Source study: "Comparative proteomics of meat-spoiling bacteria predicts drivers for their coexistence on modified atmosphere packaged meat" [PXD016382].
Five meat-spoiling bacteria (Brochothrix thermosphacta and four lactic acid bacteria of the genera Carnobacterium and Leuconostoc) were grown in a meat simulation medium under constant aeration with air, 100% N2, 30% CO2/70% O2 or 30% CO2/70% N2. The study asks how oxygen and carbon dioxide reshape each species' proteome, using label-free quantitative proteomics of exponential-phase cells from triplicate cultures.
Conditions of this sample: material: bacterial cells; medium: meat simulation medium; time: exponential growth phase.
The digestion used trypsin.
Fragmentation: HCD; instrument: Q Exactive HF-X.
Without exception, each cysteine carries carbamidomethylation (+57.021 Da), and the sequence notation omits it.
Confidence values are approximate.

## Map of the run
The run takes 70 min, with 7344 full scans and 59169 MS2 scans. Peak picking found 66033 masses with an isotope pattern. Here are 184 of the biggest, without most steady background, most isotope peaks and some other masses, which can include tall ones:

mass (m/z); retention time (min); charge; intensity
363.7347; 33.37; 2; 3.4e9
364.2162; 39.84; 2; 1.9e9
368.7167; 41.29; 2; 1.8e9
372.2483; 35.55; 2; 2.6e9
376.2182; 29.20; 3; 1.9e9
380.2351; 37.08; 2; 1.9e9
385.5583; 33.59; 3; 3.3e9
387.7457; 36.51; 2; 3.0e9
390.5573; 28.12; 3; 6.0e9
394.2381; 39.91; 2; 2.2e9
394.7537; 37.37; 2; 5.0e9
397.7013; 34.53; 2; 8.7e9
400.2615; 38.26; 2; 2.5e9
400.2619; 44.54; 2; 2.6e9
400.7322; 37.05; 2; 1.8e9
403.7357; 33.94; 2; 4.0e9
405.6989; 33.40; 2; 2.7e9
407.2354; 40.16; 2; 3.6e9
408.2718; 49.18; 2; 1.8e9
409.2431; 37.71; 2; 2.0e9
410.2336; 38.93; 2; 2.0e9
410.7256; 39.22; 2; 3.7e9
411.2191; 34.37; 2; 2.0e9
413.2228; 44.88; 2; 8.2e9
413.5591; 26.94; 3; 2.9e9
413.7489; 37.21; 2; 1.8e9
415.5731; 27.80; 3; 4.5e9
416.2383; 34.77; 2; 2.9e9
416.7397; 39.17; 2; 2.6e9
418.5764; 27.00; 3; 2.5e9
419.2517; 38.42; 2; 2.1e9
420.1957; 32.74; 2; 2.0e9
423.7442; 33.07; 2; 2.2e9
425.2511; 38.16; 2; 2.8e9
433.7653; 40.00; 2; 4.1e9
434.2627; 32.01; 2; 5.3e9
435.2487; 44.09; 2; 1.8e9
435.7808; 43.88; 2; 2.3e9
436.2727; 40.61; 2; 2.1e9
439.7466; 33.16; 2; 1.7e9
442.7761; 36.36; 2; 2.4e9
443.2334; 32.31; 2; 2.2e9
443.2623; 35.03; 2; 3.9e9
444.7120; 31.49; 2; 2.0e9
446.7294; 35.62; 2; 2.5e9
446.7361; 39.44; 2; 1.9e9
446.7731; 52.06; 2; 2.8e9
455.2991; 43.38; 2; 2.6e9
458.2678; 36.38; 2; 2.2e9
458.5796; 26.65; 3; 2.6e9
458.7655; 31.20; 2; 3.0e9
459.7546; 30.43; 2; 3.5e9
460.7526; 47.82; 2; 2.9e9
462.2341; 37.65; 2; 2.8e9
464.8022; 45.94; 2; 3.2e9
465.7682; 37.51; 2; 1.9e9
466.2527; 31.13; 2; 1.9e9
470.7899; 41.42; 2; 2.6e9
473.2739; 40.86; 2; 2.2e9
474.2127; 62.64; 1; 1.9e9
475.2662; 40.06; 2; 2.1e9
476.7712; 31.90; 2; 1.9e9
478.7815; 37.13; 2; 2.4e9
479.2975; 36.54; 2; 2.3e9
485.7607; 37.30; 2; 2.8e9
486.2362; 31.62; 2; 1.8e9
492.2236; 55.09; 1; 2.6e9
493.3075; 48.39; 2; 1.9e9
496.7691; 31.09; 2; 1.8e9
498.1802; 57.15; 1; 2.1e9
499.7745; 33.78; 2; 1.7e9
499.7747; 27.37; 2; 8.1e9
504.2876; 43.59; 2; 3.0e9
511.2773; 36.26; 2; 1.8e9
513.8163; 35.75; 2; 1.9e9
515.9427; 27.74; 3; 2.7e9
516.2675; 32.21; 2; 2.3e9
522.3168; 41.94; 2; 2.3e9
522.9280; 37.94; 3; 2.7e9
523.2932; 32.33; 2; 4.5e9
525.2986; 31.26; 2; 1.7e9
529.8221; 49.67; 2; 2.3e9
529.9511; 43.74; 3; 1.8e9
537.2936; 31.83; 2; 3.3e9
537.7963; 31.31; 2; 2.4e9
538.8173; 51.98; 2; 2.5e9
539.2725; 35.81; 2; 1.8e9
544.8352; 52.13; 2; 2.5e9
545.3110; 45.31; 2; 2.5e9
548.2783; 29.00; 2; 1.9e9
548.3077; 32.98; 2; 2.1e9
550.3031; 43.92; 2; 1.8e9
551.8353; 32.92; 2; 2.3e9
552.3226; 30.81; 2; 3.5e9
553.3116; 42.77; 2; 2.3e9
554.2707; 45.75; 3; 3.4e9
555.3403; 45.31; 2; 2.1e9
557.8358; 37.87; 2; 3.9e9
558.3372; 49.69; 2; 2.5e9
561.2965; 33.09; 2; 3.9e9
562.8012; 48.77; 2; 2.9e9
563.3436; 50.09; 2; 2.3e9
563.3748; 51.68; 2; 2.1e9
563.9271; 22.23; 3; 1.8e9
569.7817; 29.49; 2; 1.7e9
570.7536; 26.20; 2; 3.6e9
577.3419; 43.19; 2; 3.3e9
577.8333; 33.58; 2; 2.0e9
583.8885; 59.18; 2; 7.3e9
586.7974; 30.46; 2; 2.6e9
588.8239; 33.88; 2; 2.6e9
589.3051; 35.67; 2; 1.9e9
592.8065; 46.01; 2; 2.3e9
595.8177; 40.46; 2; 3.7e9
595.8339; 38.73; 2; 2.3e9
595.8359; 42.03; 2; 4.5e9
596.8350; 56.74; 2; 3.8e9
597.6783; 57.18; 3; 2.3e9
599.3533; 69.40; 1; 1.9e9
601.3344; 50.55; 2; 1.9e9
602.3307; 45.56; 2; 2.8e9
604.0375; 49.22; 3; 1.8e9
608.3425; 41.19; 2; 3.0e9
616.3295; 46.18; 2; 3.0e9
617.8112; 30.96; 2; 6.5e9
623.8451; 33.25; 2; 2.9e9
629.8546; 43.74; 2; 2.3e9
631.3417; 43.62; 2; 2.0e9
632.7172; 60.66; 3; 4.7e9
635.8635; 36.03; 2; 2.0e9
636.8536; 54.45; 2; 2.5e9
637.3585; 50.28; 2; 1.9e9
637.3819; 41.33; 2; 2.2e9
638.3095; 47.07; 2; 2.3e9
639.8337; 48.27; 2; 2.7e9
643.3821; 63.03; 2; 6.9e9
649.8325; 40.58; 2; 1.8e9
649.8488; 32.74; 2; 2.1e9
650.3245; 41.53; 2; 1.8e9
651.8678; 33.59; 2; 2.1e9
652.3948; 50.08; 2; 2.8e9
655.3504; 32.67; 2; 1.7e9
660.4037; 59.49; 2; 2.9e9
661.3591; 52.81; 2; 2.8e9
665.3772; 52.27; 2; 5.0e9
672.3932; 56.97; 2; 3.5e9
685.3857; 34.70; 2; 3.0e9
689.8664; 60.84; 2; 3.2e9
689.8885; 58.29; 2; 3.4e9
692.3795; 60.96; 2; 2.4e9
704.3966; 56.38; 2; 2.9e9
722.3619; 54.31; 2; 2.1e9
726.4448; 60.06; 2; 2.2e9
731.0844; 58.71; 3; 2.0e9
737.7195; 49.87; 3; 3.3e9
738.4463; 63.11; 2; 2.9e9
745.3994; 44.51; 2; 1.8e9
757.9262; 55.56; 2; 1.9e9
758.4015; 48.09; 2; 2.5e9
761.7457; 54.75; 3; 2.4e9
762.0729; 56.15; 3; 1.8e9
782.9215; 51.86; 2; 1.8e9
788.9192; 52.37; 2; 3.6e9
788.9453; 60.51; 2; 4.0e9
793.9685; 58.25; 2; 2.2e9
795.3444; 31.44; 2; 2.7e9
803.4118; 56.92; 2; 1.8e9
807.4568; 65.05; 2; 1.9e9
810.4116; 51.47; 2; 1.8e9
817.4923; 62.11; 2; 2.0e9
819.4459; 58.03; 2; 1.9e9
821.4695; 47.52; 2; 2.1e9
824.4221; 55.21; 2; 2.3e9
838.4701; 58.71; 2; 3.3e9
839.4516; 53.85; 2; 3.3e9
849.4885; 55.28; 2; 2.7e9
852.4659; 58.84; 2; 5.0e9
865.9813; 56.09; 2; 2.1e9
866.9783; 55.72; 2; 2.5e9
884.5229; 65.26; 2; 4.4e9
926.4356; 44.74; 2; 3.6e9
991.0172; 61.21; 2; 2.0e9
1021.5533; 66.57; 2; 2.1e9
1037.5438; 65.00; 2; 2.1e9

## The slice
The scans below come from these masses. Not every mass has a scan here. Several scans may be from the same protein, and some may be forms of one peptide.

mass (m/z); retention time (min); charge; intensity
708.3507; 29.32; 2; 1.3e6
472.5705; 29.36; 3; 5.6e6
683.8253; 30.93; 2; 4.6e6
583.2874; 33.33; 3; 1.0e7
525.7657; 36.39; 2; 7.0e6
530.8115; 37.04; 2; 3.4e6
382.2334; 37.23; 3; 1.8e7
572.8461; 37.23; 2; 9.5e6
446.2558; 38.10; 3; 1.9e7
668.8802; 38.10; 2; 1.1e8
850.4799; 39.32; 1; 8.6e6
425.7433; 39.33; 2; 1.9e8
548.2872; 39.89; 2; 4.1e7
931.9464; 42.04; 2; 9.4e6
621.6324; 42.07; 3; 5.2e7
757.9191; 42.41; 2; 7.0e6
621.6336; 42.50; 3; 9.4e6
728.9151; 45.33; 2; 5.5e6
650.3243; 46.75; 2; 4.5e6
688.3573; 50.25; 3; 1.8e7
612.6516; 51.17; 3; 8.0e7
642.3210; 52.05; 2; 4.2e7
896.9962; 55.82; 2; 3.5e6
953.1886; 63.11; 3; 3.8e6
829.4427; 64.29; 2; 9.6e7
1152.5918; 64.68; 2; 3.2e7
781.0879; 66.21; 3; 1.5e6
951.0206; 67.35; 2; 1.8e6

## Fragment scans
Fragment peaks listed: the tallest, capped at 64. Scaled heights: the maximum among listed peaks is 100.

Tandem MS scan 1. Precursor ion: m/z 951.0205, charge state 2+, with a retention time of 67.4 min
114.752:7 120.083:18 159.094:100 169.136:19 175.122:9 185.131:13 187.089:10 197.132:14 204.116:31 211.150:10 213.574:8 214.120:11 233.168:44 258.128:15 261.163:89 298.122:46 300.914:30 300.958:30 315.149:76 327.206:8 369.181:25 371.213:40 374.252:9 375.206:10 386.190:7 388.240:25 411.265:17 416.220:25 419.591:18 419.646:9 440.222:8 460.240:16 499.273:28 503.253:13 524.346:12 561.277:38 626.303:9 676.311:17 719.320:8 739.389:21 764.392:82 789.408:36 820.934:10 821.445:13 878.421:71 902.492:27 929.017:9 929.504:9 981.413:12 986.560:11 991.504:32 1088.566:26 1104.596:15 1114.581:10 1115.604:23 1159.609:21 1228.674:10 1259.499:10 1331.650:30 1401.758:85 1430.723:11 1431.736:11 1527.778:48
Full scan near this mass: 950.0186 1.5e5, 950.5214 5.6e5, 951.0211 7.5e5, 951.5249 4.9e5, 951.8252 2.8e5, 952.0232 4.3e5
Ions assigned:
- 175.122: y1
- 460.240: y4
- 561.277: y5
- 676.311: y6
- 789.408: y7
- 902.492: y8
- 1088.566: y9
- 1159.609: y10
- 1331.650: y12
- 1430.723: y13
- 1527.778: y14
- 764.392: y14(2+)
- 820.934: y15(2+)
- 261.163: b2
- 374.252: b3
- 233.168: a2
- 369.181: int. PVGD
- 371.213: int. AWI
- 626.303: int. PVGDAW
- 120.083: Imm-F
- 159.094: Imm-W
- 1431.736: y13 13C
Interpretation: FLLPVGDAWIIDTPGMR
Probability: 99%
Protein: Small ribosomal subunit biogenesis GTPase RsgA (rsgA, A0A1D2KSK8)

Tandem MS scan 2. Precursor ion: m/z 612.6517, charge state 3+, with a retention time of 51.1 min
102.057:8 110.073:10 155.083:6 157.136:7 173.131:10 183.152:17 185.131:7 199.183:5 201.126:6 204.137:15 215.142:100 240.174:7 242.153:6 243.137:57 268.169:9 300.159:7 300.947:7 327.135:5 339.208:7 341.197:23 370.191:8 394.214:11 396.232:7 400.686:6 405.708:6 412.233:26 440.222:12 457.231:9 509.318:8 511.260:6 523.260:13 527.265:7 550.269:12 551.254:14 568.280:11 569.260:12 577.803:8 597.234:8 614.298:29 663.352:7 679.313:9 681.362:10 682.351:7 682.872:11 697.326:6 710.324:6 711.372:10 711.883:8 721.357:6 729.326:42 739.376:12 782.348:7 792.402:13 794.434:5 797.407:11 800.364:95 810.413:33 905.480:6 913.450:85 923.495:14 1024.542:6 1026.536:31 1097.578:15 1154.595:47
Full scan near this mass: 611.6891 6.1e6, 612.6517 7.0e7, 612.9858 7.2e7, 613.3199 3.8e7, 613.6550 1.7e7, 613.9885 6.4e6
Ions assigned:
- 204.137: y2
- 341.197: y3
- 412.233: y4
- 527.265: y5
- 614.298: y6
- 729.326: y7
- 800.364: y8
- 400.686: y8(2+)
- 913.450: y9
- 457.231: y9(2+)
- 1026.536: y10
- 1097.578: y11
- 1154.595: y12
- 577.803: y12(2+)
- 682.872: y14(2+)
- 797.407: y17(2+)
- 243.137: b2
- 300.159: b3
- 569.260: b6
- 682.351: b7
- 739.376: b8
- 810.413: b9
- 923.495: b10
- 782.348: y8-H2O
- 551.254: b6-H2O
- 721.357: b8-H2O
- 792.402: b9-H2O
- 905.480: b10-H2O
- 215.142: a2
- 711.372: a8
- 155.083: int. GP
- 157.136: int. AI-CO
- 185.131: int. AI
- 242.153: int. IGA
- 268.169: int. GPI
- 327.135: int. GDGP
- 339.208: int. PIGA
- 102.057: Imm-E
- 110.073: Imm-H
Interpretation: IEGDGPIGAIIADSDAHGK
Probability: 99%
Protein: 33 kDa chaperonin (hslO, A0A1D2KFB8)

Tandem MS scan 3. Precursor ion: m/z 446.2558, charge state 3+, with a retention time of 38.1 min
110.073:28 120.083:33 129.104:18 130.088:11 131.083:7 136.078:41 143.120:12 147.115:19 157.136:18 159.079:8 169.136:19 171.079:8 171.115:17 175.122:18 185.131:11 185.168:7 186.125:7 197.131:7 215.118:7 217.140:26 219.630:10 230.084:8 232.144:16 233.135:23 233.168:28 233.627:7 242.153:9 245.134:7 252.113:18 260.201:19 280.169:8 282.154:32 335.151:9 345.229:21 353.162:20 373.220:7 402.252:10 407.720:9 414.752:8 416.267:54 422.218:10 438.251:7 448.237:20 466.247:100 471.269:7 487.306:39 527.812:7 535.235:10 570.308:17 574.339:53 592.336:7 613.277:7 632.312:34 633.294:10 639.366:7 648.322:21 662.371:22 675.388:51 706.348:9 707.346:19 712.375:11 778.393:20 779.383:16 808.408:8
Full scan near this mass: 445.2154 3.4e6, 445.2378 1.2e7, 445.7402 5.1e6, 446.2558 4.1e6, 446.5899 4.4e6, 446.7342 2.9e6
Ions assigned:
- 175.122: y1
- 232.144: y2
- 345.229: y3
- 416.267: y4
- 487.306: y5
- 574.339: y6
- 675.388: y7
- 252.113: b2
- 353.162: b3
- 466.247: b4
- 233.627: b4(2+)
- 282.154: b5(2+)
- 662.371: b6
- 215.118: y2-NH3
- 335.151: b3-H2O
- 448.237: b4-H2O
- 438.251: a4
- 131.083: int. SA-CO
- 143.120: int. LG-CO
- 157.136: int. AL-CO
- 159.079: int. SA
- 169.136: int. PV-CO
- 171.115: int. LG
- 185.131: int. AL
- 197.131: int. PV
- 242.153: int. ALG
- 110.073: Imm-H
Interpretation: HNTLPVTSAALGR
Probability: 99%
Protein: 33 kDa chaperonin (hslO, A0A1D2KFB8)

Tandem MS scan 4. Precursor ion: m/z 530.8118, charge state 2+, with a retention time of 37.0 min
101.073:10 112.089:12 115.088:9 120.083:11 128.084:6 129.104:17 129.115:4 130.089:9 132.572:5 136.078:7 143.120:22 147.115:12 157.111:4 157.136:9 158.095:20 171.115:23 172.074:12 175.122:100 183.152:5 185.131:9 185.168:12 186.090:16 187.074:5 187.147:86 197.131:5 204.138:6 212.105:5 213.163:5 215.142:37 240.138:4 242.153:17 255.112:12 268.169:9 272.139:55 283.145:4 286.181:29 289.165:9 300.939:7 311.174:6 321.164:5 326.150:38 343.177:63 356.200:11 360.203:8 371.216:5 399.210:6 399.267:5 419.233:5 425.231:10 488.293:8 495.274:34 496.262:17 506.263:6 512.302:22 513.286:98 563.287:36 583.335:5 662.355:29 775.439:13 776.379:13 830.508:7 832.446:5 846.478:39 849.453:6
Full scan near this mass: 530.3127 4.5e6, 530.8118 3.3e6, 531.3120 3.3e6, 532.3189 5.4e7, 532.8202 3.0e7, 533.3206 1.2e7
Ions assigned:
- 147.115: y1
- 204.138: y2
- 419.233: y5
- 506.263: y6
- 563.287: y7
- 662.355: y8
- 775.439: y9
- 846.478: y10
- 215.142: b2
- 286.181: b3
- 399.267: b4
- 129.104: y1-H2O
- 130.089: y1-NH3
- 197.131: b2-H2O
- 268.169: b3-H2O
- 187.147: a2
- 186.090: int. GAG
Interpretation: TIALVGSSGAGK
Probability: 99%
Protein: Small ribosomal subunit biogenesis GTPase RsgA (rsgA, A0A1D2KSK8)

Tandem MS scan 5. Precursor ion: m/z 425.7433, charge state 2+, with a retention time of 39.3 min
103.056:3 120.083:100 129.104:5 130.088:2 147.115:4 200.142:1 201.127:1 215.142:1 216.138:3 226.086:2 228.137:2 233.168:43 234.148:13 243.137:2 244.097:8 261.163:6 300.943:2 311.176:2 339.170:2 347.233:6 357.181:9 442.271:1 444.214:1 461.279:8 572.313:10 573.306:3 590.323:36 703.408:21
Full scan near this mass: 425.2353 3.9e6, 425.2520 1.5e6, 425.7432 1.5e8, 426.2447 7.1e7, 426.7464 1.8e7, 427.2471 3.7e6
Ions assigned:
- 147.115: y1
- 234.148: y2
- 347.233: y3
- 461.279: y4
- 590.323: y5
- 703.408: y6
- 261.163: b2
- 129.104: y1-H2O
- 130.088: y1-NH3
- 216.138: y2-H2O
- 572.313: y5-H2O
- 233.168: a2
- 200.142: int. NL-CO
- 201.127: int. LS
- 215.142: int. LE-CO
- 226.086: int. EN-H2O
- 228.137: int. NL
- 243.137: int. LE
- 244.097: int. EN
- 339.170: int. LEN-H2O
- 357.181: int. LEN
- 444.214: int. ENLS
- 120.083: Imm-F
Interpretation: FLENLSK
Probability: 99%
Protein: Putative PitB transporter accessory protein (ykaA, A0A2X0QN62)

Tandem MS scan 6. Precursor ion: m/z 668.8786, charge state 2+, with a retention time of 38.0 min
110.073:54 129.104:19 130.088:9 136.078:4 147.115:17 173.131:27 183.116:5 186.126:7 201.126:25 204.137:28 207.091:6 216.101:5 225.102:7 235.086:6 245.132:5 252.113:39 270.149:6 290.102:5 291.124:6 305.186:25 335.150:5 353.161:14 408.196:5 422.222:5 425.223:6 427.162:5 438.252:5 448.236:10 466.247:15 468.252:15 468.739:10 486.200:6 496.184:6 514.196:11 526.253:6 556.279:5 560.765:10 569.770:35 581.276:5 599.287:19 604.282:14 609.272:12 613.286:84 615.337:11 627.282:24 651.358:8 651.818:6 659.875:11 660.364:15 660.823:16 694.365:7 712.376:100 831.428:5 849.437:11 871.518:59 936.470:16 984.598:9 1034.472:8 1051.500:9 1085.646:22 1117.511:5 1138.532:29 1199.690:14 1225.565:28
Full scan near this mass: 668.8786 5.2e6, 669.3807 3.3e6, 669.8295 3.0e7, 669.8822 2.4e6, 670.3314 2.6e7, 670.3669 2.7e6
The same neutral mass as scan 3, in a different charge state and at about the same time. Recurring here: that scan's b2, b3 and b4.
Ions assigned:
- 871.518: y9
- 984.598: y10
- 1085.646: y11
- 1199.690: y12
- 252.113: b2
- 353.161: b3
- 466.247: b4
- 235.086: b2-NH3
- 335.150: b3-H2O
- 448.236: b4-H2O
- 438.252: a4
- 659.875: precursor-H2O(2+)
- 660.364: precursor-NH3(2+)
- 110.073: Imm-H
Interpretation: HNTLPVTSAALGR
Probability: 90%
Protein: 33 kDa chaperonin (hslO, A0A1D2KFB8)

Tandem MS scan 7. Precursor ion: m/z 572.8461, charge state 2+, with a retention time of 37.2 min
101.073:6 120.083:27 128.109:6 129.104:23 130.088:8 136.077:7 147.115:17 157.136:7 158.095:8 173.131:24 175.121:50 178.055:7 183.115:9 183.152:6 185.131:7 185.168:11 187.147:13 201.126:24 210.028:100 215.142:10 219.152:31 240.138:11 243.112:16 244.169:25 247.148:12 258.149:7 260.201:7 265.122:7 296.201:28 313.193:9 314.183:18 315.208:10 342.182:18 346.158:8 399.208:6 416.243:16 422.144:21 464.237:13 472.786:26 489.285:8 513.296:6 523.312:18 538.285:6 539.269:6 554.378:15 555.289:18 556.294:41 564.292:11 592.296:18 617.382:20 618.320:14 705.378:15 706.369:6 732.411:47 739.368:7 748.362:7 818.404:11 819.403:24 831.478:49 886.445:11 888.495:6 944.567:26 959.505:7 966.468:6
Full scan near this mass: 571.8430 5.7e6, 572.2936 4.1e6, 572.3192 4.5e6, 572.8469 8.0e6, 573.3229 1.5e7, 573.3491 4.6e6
Ions assigned:
- 175.121: y1
- 617.382: y5
- 732.411: y6
- 831.478: y7
- 416.243: y7(2+)
- 944.567: y8
- 472.786: y8(2+)
- 523.312: y9(2+)
- 201.126: b2
- 158.095: y1-NH3
- 183.115: b2-H2O
- 296.201: b3-H2O
- 173.131: a2
Interpretation: VTIVDSLNKR
Probability: 99%
Protein: Ribosomal RNA small subunit methyltransferase G (rsmG, A0A1D2KFJ5)

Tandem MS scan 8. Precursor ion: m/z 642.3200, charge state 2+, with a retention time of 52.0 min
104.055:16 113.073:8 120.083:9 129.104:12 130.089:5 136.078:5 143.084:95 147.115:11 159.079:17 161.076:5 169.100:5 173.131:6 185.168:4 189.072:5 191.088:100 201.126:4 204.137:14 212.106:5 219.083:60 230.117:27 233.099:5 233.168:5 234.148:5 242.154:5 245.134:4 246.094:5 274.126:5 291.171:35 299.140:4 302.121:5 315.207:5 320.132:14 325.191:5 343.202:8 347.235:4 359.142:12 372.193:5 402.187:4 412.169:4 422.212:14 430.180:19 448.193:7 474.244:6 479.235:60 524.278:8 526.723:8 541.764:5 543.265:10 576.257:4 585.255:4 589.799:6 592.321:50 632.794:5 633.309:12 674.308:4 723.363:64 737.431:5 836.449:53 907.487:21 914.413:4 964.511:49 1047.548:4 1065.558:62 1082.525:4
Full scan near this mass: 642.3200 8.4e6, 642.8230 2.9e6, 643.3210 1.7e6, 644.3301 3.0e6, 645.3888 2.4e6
Ions assigned:
- 147.115: y1
- 204.137: y2
- 291.171: y3
- 422.212: y4
- 479.235: y5
- 592.321: y6
- 723.363: y7
- 836.449: y8
- 907.487: y9
- 964.511: y10
- 1065.558: y11
- 219.083: b2
- 320.132: b3
- 448.193: b5
- 129.104: y1-H2O
- 130.089: y1-NH3
- 474.244: y10-NH3(2+)
- 1047.548: y11-H2O
- 524.278: y11-H2O(2+)
- 589.799: y12-H2O(2+)
- 302.121: b3-H2O
- 359.142: b4-H2O
- 430.180: b5-H2O
- 543.265: b6-H2O
- 674.308: b7-H2O
- 191.088: a2
- 633.309: precursor-H2O(2+)
- 159.079: int. TG
- 161.076: int. GM-CO
- 189.072: int. GM
- 212.106: int. TGA-H2O
- 230.117: int. TGA
- 233.099: int. MT
- 242.154: int. GAL
- 245.134: int. LM
- 343.202: int. TGAL
- 104.055: Imm-M
Interpretation: SMTGALMLGMSGK
Probability: 99%
Protein: 33 kDa chaperonin (hslO, A0A1D2KFB8)

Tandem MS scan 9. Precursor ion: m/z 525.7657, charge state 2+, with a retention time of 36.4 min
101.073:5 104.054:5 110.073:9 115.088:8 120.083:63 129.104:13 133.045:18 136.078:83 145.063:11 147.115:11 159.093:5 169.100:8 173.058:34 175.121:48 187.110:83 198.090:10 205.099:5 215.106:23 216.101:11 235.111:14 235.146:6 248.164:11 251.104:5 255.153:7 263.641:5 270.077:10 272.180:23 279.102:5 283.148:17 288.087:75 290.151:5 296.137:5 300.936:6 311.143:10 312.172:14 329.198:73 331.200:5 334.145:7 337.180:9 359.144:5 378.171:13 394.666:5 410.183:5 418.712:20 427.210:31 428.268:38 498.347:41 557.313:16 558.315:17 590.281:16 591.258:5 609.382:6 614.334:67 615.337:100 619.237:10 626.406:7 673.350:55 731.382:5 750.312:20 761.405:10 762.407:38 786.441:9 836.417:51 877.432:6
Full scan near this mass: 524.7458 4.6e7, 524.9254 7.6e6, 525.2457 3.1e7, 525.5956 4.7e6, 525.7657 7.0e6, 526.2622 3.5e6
Ions assigned:
- 175.121: y1
- 290.151: y2
- 427.210: y3
- 263.641: y4(2+)
- 673.350: y5
- 337.180: y5(2+)
- 836.417: y6
- 418.712: y6(2+)
- 215.106: b2
- 378.171: b3
- 410.183: y3-NH3
- 187.110: a2
- 110.073: Imm-H
- 120.083: Imm-F
- 136.078: Imm-Y
Interpretation: DVYFVHDR
Probability: 90%
Protein: Ribosomal RNA small subunit methyltransferase G (rsmG, A0A1D2KFJ5)

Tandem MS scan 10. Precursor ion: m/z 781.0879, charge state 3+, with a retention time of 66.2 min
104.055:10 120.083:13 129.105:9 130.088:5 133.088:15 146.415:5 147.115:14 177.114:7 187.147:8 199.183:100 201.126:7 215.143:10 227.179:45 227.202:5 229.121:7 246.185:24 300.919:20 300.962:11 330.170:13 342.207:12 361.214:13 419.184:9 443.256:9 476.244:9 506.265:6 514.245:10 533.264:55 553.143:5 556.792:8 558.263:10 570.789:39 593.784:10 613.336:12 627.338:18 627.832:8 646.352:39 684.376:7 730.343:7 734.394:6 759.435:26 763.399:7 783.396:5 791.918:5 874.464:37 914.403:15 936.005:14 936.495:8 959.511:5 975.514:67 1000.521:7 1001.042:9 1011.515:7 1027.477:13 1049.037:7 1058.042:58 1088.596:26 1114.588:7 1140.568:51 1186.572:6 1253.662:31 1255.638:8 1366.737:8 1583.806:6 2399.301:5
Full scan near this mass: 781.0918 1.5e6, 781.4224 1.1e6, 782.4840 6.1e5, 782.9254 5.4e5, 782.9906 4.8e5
Ions assigned:
- 147.115: y1
- 246.185: y2
- 361.214: y3
- 476.244: y4
- 533.264: y5
- 646.352: y6
- 759.435: y7
- 874.464: y8
- 975.514: y9
- 1088.596: y10
- 936.005: y17(2+)
- 1000.521: y18(2+)
- 1058.042: y19(2+)
- 1114.588: y20(2+)
- 227.179: b2
- 342.207: b3
- 684.376: b6
- 1011.515: b9
- 506.265: b9(2+)
- 1140.568: b10
- 570.789: b10(2+)
- 1253.662: b11
- 627.338: b11(2+)
- 1366.737: b12
- 734.394: b13(2+)
- 791.918: b14(2+)
- 129.105: y1-H2O
- 130.088: y1-NH3
- 1049.037: y19-H2O(2+)
- 783.396: b14-NH3(2+)
- 199.183: a2
- 187.147: int. LT-CO
- 201.126: int. ID-CO
- 215.143: int. LT
- 229.121: int. ID
- 330.170: int. LTD
- 443.256: int. ILTD
Interpretation: LIDEGRTPEEILTDILGDDVK
Probability: 99%
Protein: 33 kDa chaperonin (hslO, A0A1D2KFB8)

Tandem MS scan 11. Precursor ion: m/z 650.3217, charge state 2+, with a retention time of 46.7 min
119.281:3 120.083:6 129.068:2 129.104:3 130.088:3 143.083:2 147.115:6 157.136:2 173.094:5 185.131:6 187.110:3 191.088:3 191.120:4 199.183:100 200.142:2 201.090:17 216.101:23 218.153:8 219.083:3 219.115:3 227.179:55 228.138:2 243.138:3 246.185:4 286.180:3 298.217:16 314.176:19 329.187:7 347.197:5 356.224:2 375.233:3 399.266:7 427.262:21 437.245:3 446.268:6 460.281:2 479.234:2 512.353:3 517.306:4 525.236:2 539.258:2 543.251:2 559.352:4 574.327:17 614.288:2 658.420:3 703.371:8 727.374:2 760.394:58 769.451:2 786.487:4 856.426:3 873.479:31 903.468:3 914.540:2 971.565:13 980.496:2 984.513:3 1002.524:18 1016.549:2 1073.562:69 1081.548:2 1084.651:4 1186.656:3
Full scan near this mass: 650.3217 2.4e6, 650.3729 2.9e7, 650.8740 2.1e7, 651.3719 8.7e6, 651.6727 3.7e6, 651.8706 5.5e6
Compared with scan 8, this peptide measures about 16.00 Da heavier. Shared peaks include scan 8's b2, y1 and y5. Shifted by that mass: that scan's y10 to 980.496, y11 to 1081.548.
Ions assigned:
- 147.115: y1
- 479.234: y5
- 980.496: y10
- 1081.548: y11
- 219.083: b2
- 129.104: y1-H2O
- 130.088: y1-NH3
- 187.110: y2-NH3
- 191.088: a2
Interpretation: SMTGALM(+15.99)LGMSGK
Probability: 85%
Protein: 33 kDa chaperonin (hslO, A0A1D2KFB8)

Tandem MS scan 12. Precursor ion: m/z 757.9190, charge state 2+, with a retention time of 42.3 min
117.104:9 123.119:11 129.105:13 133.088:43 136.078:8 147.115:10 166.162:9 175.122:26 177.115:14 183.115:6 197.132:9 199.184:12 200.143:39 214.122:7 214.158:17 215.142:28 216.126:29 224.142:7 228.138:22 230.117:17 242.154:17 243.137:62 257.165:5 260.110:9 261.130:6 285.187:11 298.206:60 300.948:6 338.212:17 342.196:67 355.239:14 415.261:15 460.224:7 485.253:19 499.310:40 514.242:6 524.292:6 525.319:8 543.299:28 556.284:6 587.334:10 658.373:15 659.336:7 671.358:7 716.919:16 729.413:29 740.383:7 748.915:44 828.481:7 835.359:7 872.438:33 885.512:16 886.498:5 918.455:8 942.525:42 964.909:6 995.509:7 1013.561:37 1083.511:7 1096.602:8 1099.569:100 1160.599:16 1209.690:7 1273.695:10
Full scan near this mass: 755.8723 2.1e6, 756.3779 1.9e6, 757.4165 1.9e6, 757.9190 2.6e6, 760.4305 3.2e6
Ions assigned:
- 175.122: y1
- 587.334: y5
- 658.373: y6
- 729.413: y7
- 828.481: y8
- 942.525: y10
- 1013.561: y11
- 1160.599: y12
- 1273.695: y13
- 242.154: b2
- 355.239: b3
- 1096.602: y12-CH4SO
- 1209.690: y13-CH4SO
- 224.142: b2-H2O
- 338.212: b3-NH3
- 485.253: b4-NH3
- 556.284: b5-NH3
- 214.158: a2
- 748.915: precursor-H2O(2+)
- 214.122: int. GGV
- 228.138: int. GVA
Interpretation: QLLM(+15.99)AGGVAANQGLR
Probability: 99%
Protein: tRNA N6-adenosine threonylcarbamoyltransferase (tsaD, A0A1D2LWQ3)

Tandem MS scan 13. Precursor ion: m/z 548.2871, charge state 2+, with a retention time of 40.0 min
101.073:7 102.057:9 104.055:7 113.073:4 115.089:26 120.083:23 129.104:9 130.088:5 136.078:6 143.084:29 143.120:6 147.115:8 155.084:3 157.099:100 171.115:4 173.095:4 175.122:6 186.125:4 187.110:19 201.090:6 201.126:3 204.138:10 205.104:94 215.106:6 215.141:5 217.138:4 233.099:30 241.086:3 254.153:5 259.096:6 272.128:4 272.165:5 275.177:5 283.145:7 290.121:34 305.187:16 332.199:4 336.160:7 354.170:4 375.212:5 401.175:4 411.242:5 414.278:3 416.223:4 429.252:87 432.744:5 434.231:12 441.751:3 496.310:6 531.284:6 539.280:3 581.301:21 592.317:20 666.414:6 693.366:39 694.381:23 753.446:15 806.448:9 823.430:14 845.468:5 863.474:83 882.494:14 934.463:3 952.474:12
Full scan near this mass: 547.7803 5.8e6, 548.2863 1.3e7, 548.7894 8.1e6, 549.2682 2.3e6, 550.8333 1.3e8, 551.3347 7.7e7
Ions assigned:
- 147.115: y1
- 275.177: y3
- 332.199: y4
- 429.252: y5
- 592.317: y6
- 693.366: y7
- 806.448: y8
- 863.474: y9
- 233.099: b2
- 290.121: b3
- 129.104: y1-H2O
- 130.088: y1-NH3
- 201.126: y2-NH3
- 845.468: y9-H2O
- 205.104: a2
- 539.280: precursor-H2O(2+)
- 143.120: int. GL-CO
- 155.084: int. PG
- 171.115: int. GL
- 215.141: int. LT
- 254.153: int. GLT-H2O
- 272.165: int. GLT
- 283.145: int. PGGA
- 104.055: Imm-M
- 136.078: Imm-Y
Interpretation: TMGLTYPGGAK
Probability: 98%
Protein: tRNA N6-adenosine threonylcarbamoyltransferase (tsaD, A0A1D2LWQ3)
Looks chimeric with: AAEELFETGK [z=2] - b2 143.084, y2 204.138, b3 272.128, y3 305.187, b4 401.175, y4 434.231, y5 581.301, y7 823.430, y8 952.474

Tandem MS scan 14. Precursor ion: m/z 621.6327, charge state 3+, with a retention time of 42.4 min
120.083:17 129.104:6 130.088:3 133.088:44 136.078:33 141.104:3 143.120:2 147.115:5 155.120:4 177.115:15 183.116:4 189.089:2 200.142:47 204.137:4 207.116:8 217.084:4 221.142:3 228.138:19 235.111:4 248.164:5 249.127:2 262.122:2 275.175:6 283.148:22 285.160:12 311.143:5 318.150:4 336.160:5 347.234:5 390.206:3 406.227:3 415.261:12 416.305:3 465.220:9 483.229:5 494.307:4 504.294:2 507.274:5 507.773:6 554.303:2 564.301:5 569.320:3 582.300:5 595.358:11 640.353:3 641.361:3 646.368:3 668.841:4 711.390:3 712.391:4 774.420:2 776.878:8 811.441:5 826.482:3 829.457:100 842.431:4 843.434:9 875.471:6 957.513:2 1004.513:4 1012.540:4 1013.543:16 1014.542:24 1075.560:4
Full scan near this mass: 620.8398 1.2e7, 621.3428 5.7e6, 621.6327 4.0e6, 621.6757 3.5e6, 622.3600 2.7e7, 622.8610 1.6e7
Ions assigned:
- 147.115: y1
- 416.305: y3
- 646.368: y5
- 774.420: y6
- 875.471: y7
- 1004.513: y8
- 1075.560: y9
- 668.841: y11(2+)
- 776.878: y13(2+)
- 311.143: b2
- 129.104: y1-H2O
- 130.088: y1-NH3
- 200.142: y3-NH3(2+)
- 283.148: a2
- 120.083: Imm-F
- 136.078: Imm-Y
Interpretation: YFSEFNAETQDDLRK
Probability: 99%
Protein: Putative PitB transporter accessory protein (ykaA, A0A2X0QN62)
Looks chimeric with: NIGIMAHIDAGK [z=2] - y2 204.137, b2 228.138, y3 275.175, b3 285.160, y4 390.206, y6 640.353, y7 711.390, y8 842.431, y10 1012.540

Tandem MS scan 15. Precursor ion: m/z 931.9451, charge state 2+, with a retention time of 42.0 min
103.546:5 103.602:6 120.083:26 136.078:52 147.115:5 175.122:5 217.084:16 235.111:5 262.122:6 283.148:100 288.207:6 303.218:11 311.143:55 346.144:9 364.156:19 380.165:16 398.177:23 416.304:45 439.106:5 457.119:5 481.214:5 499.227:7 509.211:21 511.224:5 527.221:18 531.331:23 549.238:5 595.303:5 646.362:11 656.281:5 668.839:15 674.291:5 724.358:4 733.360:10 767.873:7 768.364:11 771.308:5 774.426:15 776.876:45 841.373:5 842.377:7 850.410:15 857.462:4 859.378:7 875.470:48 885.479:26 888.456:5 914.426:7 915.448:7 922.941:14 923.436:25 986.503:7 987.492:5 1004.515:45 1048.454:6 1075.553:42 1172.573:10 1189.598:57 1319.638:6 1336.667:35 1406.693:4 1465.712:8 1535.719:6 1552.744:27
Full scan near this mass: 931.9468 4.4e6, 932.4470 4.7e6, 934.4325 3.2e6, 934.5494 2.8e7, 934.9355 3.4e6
Same neutral mass as scan 14, at another charge and at about the same time. The peaks in common include scan 14's y3, y5, y6, y7, y8, y9, y11(2+) and y13(2+).
Ions assigned:
- 147.115: y1
- 303.218: y2
- 416.304: y3
- 531.331: y4
- 646.362: y5
- 774.426: y6
- 875.470: y7
- 1004.515: y8
- 1075.553: y9
- 1189.598: y10
- 595.303: y10(2+)
- 1336.667: y11
- 668.839: y11(2+)
- 1465.712: y12
- 733.360: y12(2+)
- 1552.744: y13
- 776.876: y13(2+)
- 850.410: y14(2+)
- 311.143: b2
- 398.177: b3
- 527.221: b4
- 674.291: b5
- 859.378: b7
- 857.462: y7-H2O
- 986.503: y8-H2O
- 987.492: y8-NH3
- 1172.573: y10-NH3
- 1319.638: y11-NH3
- 724.358: y12-H2O(2+)
- 1535.719: y13-NH3
- 767.873: y13-H2O(2+)
- 768.364: y13-NH3(2+)
- 380.165: b3-H2O
- 509.211: b4-H2O
- 656.281: b5-H2O
- 771.308: b6-NH3
- 283.148: a2
- 499.227: a4
- 922.941: precursor-H2O(2+)
- 923.436: precursor-NH3(2+)
- 217.084: int. SE
- 235.111: int. FS
- 262.122: int. FN
- 346.144: int. FSE-H2O
- 364.156: int. FSE
- 511.224: int. FSEF
- 120.083: Imm-F
- 136.078: Imm-Y
Interpretation: YFSEFNAETQDDLRK
Probability: 99%
Protein: Putative PitB transporter accessory protein (ykaA, A0A2X0QN62)

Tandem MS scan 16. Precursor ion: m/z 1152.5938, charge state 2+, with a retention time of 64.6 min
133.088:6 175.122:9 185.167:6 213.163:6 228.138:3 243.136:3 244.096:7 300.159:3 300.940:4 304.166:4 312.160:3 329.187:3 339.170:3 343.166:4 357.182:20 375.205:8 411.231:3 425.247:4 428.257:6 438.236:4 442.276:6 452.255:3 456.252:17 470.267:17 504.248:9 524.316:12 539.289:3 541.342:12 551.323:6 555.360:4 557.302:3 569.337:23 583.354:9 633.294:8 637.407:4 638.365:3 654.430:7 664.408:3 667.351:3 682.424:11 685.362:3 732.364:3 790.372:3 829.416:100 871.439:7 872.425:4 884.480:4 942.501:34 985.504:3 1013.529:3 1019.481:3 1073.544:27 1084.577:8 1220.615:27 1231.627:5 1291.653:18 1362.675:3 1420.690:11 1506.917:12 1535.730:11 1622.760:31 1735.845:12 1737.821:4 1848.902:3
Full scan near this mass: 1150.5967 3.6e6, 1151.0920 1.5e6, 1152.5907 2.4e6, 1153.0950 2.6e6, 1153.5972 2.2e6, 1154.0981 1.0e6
Ions assigned:
- 175.122: y1
- 304.166: y2
- 375.205: y3
- 504.248: y4
- 633.294: y5
- 732.364: y6
- 829.416: y7
- 942.501: y8
- 1073.544: y9
- 1220.615: y10
- 1291.653: y11
- 1420.690: y12
- 1535.730: y13
- 1622.760: y14
- 1735.845: y15
- 213.163: b2
- 456.252: b5
- 569.337: b6
- 682.424: b7
- 884.480: b9
- 1013.529: b10
- 1084.577: b11
- 1231.627: b12
- 1362.675: b13
- 438.236: b5-H2O
- 551.323: b6-H2O
- 664.408: b7-H2O
- 185.167: a2
- 428.257: a5
- 541.342: a6
- 654.430: a7
- 228.138: int. LGG
- 243.136: int. EL
- 244.096: int. GGE
- 300.159: int. GEL
- 357.182: int. LGGE
Interpretation: VLGGELLSDEAFMLPVEEAER
Probability: 99%
Protein: Ribosomal RNA small subunit methyltransferase G (rsmG, A0A1D2KFJ5)

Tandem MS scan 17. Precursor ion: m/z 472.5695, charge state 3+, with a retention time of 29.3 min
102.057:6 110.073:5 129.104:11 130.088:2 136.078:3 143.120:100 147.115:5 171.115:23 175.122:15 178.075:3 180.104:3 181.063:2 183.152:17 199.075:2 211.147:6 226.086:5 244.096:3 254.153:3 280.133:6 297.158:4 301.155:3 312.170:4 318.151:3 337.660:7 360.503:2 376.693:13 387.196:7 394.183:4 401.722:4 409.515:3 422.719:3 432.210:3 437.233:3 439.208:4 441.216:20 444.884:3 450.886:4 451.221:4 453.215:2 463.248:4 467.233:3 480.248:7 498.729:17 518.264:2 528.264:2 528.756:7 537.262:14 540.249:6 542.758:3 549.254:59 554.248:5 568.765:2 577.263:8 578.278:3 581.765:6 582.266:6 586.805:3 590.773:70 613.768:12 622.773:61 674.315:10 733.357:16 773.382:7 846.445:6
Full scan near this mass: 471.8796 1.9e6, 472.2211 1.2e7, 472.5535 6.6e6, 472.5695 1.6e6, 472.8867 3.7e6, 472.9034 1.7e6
Ions assigned:
- 175.122: y1
- 674.315: y5
- 337.660: y5(2+)
- 773.382: y6
- 387.196: y6(2+)
- 480.248: y8(2+)
- 537.262: y9(2+)
- 586.805: y10(2+)
- 244.096: b2
- 528.264: y9-H2O(2+)
- 528.756: y9-NH3(2+)
- 226.086: b2-H2O
- 102.057: a1
- 110.073: Imm-H
Interpretation: ENVNSVVHCTTR
Probability: 99%
Protein: PTS beta-glucoside transporter subunit IIABC (CNY62_04785, A0A1D2L4Z5)

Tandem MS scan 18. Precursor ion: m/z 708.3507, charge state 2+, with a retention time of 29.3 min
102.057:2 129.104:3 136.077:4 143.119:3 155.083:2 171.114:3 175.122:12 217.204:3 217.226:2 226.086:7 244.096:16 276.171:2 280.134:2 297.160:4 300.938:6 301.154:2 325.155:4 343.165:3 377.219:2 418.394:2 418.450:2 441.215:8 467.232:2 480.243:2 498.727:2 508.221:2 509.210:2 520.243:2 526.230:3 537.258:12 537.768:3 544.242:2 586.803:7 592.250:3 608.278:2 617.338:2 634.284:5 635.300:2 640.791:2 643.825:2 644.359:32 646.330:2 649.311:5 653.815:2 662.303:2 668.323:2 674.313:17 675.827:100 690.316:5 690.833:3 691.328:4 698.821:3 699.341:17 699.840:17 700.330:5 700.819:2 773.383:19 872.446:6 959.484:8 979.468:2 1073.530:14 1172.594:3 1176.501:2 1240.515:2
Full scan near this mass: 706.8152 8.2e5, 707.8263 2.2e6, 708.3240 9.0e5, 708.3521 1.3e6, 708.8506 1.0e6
The same neutral mass as scan 17, in a different charge state and at about the same time. Recurring here: that scan's b2, y1, y5, y6, y8(2+) and y10(2+).
Ions assigned:
- 175.122: y1
- 276.171: y2
- 377.219: y3
- 537.258: y4
- 674.313: y5
- 773.383: y6
- 872.446: y7
- 959.484: y8
- 480.243: y8(2+)
- 1073.530: y9
- 1172.594: y10
- 586.803: y10(2+)
- 643.825: y11(2+)
- 244.096: b2
- 343.165: b3
- 544.242: b5
- 520.243: b9(2+)
- 226.086: b2-H2O
- 325.155: b3-H2O
- 526.230: b5-H2O
- 102.057: a1
- 699.341: precursor-H2O(2+)
- 699.840: precursor-NH3(2+)
- 301.154: int. VNS
Interpretation: ENVNSVVHCTTR
Probability: 99%
Protein: PTS beta-glucoside transporter subunit IIABC (CNY62_04785, A0A1D2L4Z5)

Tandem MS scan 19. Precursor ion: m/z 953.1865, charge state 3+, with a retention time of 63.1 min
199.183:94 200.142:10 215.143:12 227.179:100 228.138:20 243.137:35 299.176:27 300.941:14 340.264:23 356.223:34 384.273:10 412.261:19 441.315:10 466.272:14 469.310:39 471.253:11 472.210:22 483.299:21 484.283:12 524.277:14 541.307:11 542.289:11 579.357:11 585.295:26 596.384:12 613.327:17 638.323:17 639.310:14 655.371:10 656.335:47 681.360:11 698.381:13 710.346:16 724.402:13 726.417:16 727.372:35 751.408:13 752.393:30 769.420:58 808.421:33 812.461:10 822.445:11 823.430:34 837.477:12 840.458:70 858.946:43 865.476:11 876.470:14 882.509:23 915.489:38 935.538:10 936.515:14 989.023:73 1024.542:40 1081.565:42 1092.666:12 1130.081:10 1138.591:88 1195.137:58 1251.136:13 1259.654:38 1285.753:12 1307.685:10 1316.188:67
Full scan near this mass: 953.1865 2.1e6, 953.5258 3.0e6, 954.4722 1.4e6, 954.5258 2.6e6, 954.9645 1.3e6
Ions assigned:
- 876.470: y7
- 808.421: y13(2+)
- 858.946: y14(2+)
- 915.489: y15(2+)
- 989.023: y16(2+)
- 1024.542: y17(2+)
- 1081.565: y18(2+)
- 1138.591: y19(2+)
- 1195.137: y20(2+)
- 1259.654: y21(2+)
- 1316.188: y22(2+)
- 227.179: b2
- 340.264: b3
- 469.310: b4
- 1130.081: y19-NH3(2+)
- 1251.136: y21-NH3(2+)
- 1307.685: y22-NH3(2+)
- 199.183: a2
- 441.315: a4
- 200.142: int. LN-CO
- 215.143: int. IT
- 228.138: int. LN
- 243.137: int. LE
- 356.223: int. ILE
Interpretation: IILELNNAFITPIEREDMLELTNR
Probability: 90%
Protein: Putative PitB transporter accessory protein (ykaA, A0A2X0QN62)

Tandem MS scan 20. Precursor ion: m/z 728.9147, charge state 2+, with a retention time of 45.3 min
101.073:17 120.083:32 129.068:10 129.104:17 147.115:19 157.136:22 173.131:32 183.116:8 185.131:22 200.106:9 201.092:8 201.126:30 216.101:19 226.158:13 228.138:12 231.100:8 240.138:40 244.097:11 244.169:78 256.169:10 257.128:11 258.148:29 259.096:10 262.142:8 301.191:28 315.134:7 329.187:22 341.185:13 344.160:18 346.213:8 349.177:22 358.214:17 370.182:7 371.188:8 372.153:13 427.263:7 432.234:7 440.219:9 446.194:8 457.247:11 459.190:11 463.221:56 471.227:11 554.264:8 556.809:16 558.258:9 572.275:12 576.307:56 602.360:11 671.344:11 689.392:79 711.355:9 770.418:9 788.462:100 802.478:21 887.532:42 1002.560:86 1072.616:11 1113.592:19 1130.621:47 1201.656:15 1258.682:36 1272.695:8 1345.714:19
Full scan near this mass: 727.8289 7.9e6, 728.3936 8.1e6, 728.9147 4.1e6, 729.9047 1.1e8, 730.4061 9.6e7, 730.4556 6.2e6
Ions assigned:
- 147.115: y1
- 602.360: y6
- 802.478: y8
- 1072.616: y11
- 1201.656: y12
- 1272.695: y13
- 185.131: b2
- 256.169: b3
- 129.104: y1-H2O
- 157.136: a2
Interpretation: AIAEGNVTVGDAVLK
Probability: 90%
Protein: PTS beta-glucoside transporter subunit IIABC (CNY62_04785, A0A1D2L4Z5)
Looks chimeric with: LSGAQDVVLLNSDK [z=2] - b2 201.126, b3 258.148, y2 262.142, b4 329.187, y3 349.177, b5 457.247, y4 463.221, b6 572.275, y5 576.307, b7 671.344, y6 689.392, b8 770.418, y7 788.462, y8 887.532, y9 1002.560, y10 1130.621, y12 1258.682, y13 1345.714

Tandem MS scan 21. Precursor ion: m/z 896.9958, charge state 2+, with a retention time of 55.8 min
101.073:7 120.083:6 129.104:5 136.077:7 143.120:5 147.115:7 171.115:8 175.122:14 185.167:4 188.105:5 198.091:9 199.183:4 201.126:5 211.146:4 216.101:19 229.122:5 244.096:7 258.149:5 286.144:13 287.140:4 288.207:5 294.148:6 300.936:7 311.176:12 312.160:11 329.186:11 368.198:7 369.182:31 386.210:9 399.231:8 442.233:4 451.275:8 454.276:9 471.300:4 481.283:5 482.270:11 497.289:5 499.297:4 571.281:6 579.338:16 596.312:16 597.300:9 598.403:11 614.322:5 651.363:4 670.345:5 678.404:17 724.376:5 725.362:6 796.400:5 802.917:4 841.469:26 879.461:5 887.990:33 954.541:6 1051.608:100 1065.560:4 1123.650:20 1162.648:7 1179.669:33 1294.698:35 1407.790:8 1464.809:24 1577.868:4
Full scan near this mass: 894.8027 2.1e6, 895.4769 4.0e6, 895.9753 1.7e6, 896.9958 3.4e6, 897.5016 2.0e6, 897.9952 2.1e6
Ions assigned:
- 175.122: y1
- 288.207: y2
- 451.275: y3
- 579.338: y4
- 678.404: y5
- 841.469: y6
- 1051.608: y8
- 1179.669: y9
- 1294.698: y10
- 1407.790: y11
- 1464.809: y12
- 216.101: b2
- 329.186: b3
- 386.210: b4
- 499.297: b5
- 614.322: b6
- 1162.648: y9-NH3
- 198.091: b2-H2O
- 311.176: b3-H2O
- 312.160: b3-NH3
- 368.198: b4-H2O
- 369.182: b4-NH3
- 481.283: b5-H2O
- 482.270: b5-NH3
- 596.312: b6-H2O
- 597.300: b6-NH3
- 724.376: b7-H2O
- 725.362: b7-NH3
- 101.073: a1
- 188.105: a2
- 471.300: a5
- 887.990: precursor-H2O(2+)
- 143.120: int. LG-CO
- 171.115: int. LG
- 201.126: int. SL
- 211.146: int. PI
- 229.122: int. LD
- 244.096: int. DQ
- 258.149: int. SLG
- 286.144: int. GLD
- 399.231: int. LGLD
- 136.077: Imm-Y
Interpretation: QSLGLDQPIYVQYIR
Probability: 99%
Protein: ABC transporter permease (appB, A0A1D2LCJ2)

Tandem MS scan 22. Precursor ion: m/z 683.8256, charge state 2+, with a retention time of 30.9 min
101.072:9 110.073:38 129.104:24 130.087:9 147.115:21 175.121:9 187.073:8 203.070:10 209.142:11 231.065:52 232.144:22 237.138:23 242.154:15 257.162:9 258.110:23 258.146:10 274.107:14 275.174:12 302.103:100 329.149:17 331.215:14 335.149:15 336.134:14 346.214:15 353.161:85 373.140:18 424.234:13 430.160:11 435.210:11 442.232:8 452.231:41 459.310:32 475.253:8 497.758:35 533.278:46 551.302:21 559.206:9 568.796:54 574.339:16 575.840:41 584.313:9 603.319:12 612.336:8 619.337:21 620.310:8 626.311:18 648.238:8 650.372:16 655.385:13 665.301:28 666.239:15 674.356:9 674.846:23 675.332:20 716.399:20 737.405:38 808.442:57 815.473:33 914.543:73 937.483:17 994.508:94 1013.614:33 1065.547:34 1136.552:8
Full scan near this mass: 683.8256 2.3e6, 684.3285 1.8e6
Ions assigned:
- 175.121: y1
- 232.144: y2
- 331.215: y3
- 459.310: y4
- 574.339: y5
- 737.405: y6
- 808.442: y7
- 937.483: y8
- 994.508: y9
- 497.758: y9(2+)
- 1065.547: y10
- 533.278: y10(2+)
- 568.796: y11(2+)
- 626.311: y12(2+)
- 231.065: b2
- 302.103: b3
- 373.140: b4
- 430.160: b5
- 559.206: b6
- 203.070: a2
- 274.107: a3
- 187.073: int. DA
- 258.110: int. DAA
- 329.149: int. AAGE
Interpretation: DDAAGEAYDKVGR
Probability: 99%
Protein: tRNA N6-adenosine threonylcarbamoyltransferase (tsaD, A0A1D2LWQ3)
Looks chimeric with: TNHVVVIQEAQK [z=2] - y1 147.115, y2 275.174, y3 346.214, b3 353.161, b4 452.231, b5 551.302, y5 603.319, b6 650.372, y6 716.399, y7 815.473, y8 914.543, y9 1013.614

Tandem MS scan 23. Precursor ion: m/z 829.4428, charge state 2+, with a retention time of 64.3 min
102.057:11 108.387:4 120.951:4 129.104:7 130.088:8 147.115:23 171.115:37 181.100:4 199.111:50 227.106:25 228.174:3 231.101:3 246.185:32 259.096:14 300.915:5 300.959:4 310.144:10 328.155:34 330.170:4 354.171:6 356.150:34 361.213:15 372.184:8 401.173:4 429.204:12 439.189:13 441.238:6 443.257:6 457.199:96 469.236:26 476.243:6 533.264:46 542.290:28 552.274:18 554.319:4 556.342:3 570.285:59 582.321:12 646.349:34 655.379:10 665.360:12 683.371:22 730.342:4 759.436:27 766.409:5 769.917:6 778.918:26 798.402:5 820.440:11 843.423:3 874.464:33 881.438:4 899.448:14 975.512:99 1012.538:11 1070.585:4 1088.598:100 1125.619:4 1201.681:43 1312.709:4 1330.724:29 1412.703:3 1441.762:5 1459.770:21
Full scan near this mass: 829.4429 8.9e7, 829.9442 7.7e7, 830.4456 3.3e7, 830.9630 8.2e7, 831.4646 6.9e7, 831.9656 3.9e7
Against scan 10, this peptide measures about 683.37 Da lighter. The peaks in common include scan 10's y3, y4, y5, y6, y7, y8, y9 and y10. Shifted by that mass: that scan's b10 to 457.199 (b4 here), b11 to 570.285 (b5 here), b12 to 683.371 (b6 here).
Ions assigned:
- 147.115: y1
- 246.185: y2
- 361.213: y3
- 476.243: y4
- 533.264: y5
- 646.349: y6
- 759.436: y7
- 874.464: y8
- 975.512: y9
- 1088.598: y10
- 1201.681: y11
- 1330.724: y12
- 1459.770: y13
- 778.918: y14(2+)
- 199.111: b2
- 328.155: b3
- 457.199: b4
- 570.285: b5
- 683.371: b6
- 899.448: b8
- 1012.538: b9
- 1125.619: b10
- 1412.703: b13
- 129.104: y1-H2O
- 130.088: y1-NH3
- 228.174: y2-H2O
- 1070.585: y10-H2O
- 1312.709: y12-H2O
- 1441.762: y13-H2O
- 769.917: y14-H2O(2+)
- 181.100: b2-H2O
- 310.144: b3-H2O
- 439.189: b4-H2O
- 552.274: b5-H2O
- 665.360: b6-H2O
- 766.409: b7-H2O
- 881.438: b8-H2O
- 171.115: a2
- 429.204: a4
- 542.290: a5
- 655.379: a6
- 820.440: precursor-H2O(2+)
- 227.106: int. PE
- 231.101: int. EE-CO
- 259.096: int. EE
- 330.170: int. LTD
- 354.171: int. EEI-H2O
- 356.150: int. PEE
- 372.184: int. EEI
- 401.173: int. LGDD
- 443.257: int. ILTD
- 469.236: int. PEEI
- 582.321: int. PEEIL
- 102.057: Imm-E
Interpretation: TPEEILTDILGDDVK
Probability: 99%
Protein: 33 kDa chaperonin (hslO, A0A1D2KFB8)

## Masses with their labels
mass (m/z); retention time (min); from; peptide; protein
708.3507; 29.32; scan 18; ENVNSVVHCTTR; PTS beta-glucoside transporter subunit IIABC (A0A1D2L4Z5)
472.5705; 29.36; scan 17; ENVNSVVHCTTR; PTS beta-glucoside transporter subunit IIABC (A0A1D2L4Z5)
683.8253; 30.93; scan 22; DDAAGEAYDKVGR; tsaD
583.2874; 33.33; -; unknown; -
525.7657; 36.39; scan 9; DVYFVHDR; rsmG
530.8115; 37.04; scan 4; TIALVGSSGAGK; rsgA
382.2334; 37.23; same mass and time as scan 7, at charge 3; VTIVDSLNKR; rsmG
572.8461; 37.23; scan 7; VTIVDSLNKR; rsmG
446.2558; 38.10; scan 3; HNTLPVTSAALGR; hslO
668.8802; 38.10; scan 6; HNTLPVTSAALGR; hslO
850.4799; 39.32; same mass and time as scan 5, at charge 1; FLENLSK; ykaA
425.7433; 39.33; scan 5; FLENLSK; ykaA
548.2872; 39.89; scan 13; TMGLTYPGGAK; tsaD
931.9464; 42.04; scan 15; YFSEFNAETQDDLRK; ykaA
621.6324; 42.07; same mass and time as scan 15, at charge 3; YFSEFNAETQDDLRK; ykaA
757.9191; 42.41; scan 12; QLLM(+15.99)AGGVAANQGLR; tsaD
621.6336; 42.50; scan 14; YFSEFNAETQDDLRK; ykaA
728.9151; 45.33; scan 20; AIAEGNVTVGDAVLK; PTS beta-glucoside transporter subunit IIABC (A0A1D2L4Z5)
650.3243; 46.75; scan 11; SMTGALM(+15.99)LGMSGK; hslO
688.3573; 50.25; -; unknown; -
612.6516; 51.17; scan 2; IEGDGPIGAIIADSDAHGK; hslO
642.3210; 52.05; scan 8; SMTGALMLGMSGK; hslO
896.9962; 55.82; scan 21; QSLGLDQPIYVQYIR; appB
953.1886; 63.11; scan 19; IILELNNAFITPIEREDMLELTNR; ykaA
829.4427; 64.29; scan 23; TPEEILTDILGDDVK; hslO
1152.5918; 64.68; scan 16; VLGGELLSDEAFMLPVEEAER; rsmG
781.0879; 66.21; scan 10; LIDEGRTPEEILTDILGDDVK; hslO
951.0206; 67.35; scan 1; FLLPVGDAWIIDTPGMR; rsgA

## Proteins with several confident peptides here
- Scans 1 and 4: 2 peptides of Small ribosomal subunit biogenesis GTPase RsgA (rsgA, A0A1D2KSK8). These scans cover residues 191-202 and 235-251 of its 341 residues.
- Scans 2, 3, 6, 8, 10, 11 and 23: 5 peptides of 33 kDa chaperonin (hslO, A0A1D2KFB8). These scans cover residues 33-58, 67-85 and 206-226 of its 294 residues.
- Scans 5, 14, 15 and 19: 3 peptides of Putative PitB transporter accessory protein (ykaA, A0A2X0QN62). These scans cover residues 27-41, 60-83 and 113-119 of its 206 residues.
- Scans 7, 9 and 16: 3 peptides of Ribosomal RNA small subunit methyltransferase G (rsmG, A0A1D2KFJ5). These scans cover residues 96-105, 120-127 and 190-210 of its 238 residues.
- Scans 12, 13 and 22: 3 peptides of tRNA N6-adenosine threonylcarbamoyltransferase (tsaD, A0A1D2LWQ3). These scans cover residues 162-185 and 266-280 of its 340 residues.
- Scans 17, 18 and 20: 2 peptides of PTS beta-glucoside transporter subunit IIABC (CNY62_04785, A0A1D2L4Z5). These scans cover residues 18-29 and 621-635 of its 637 residues.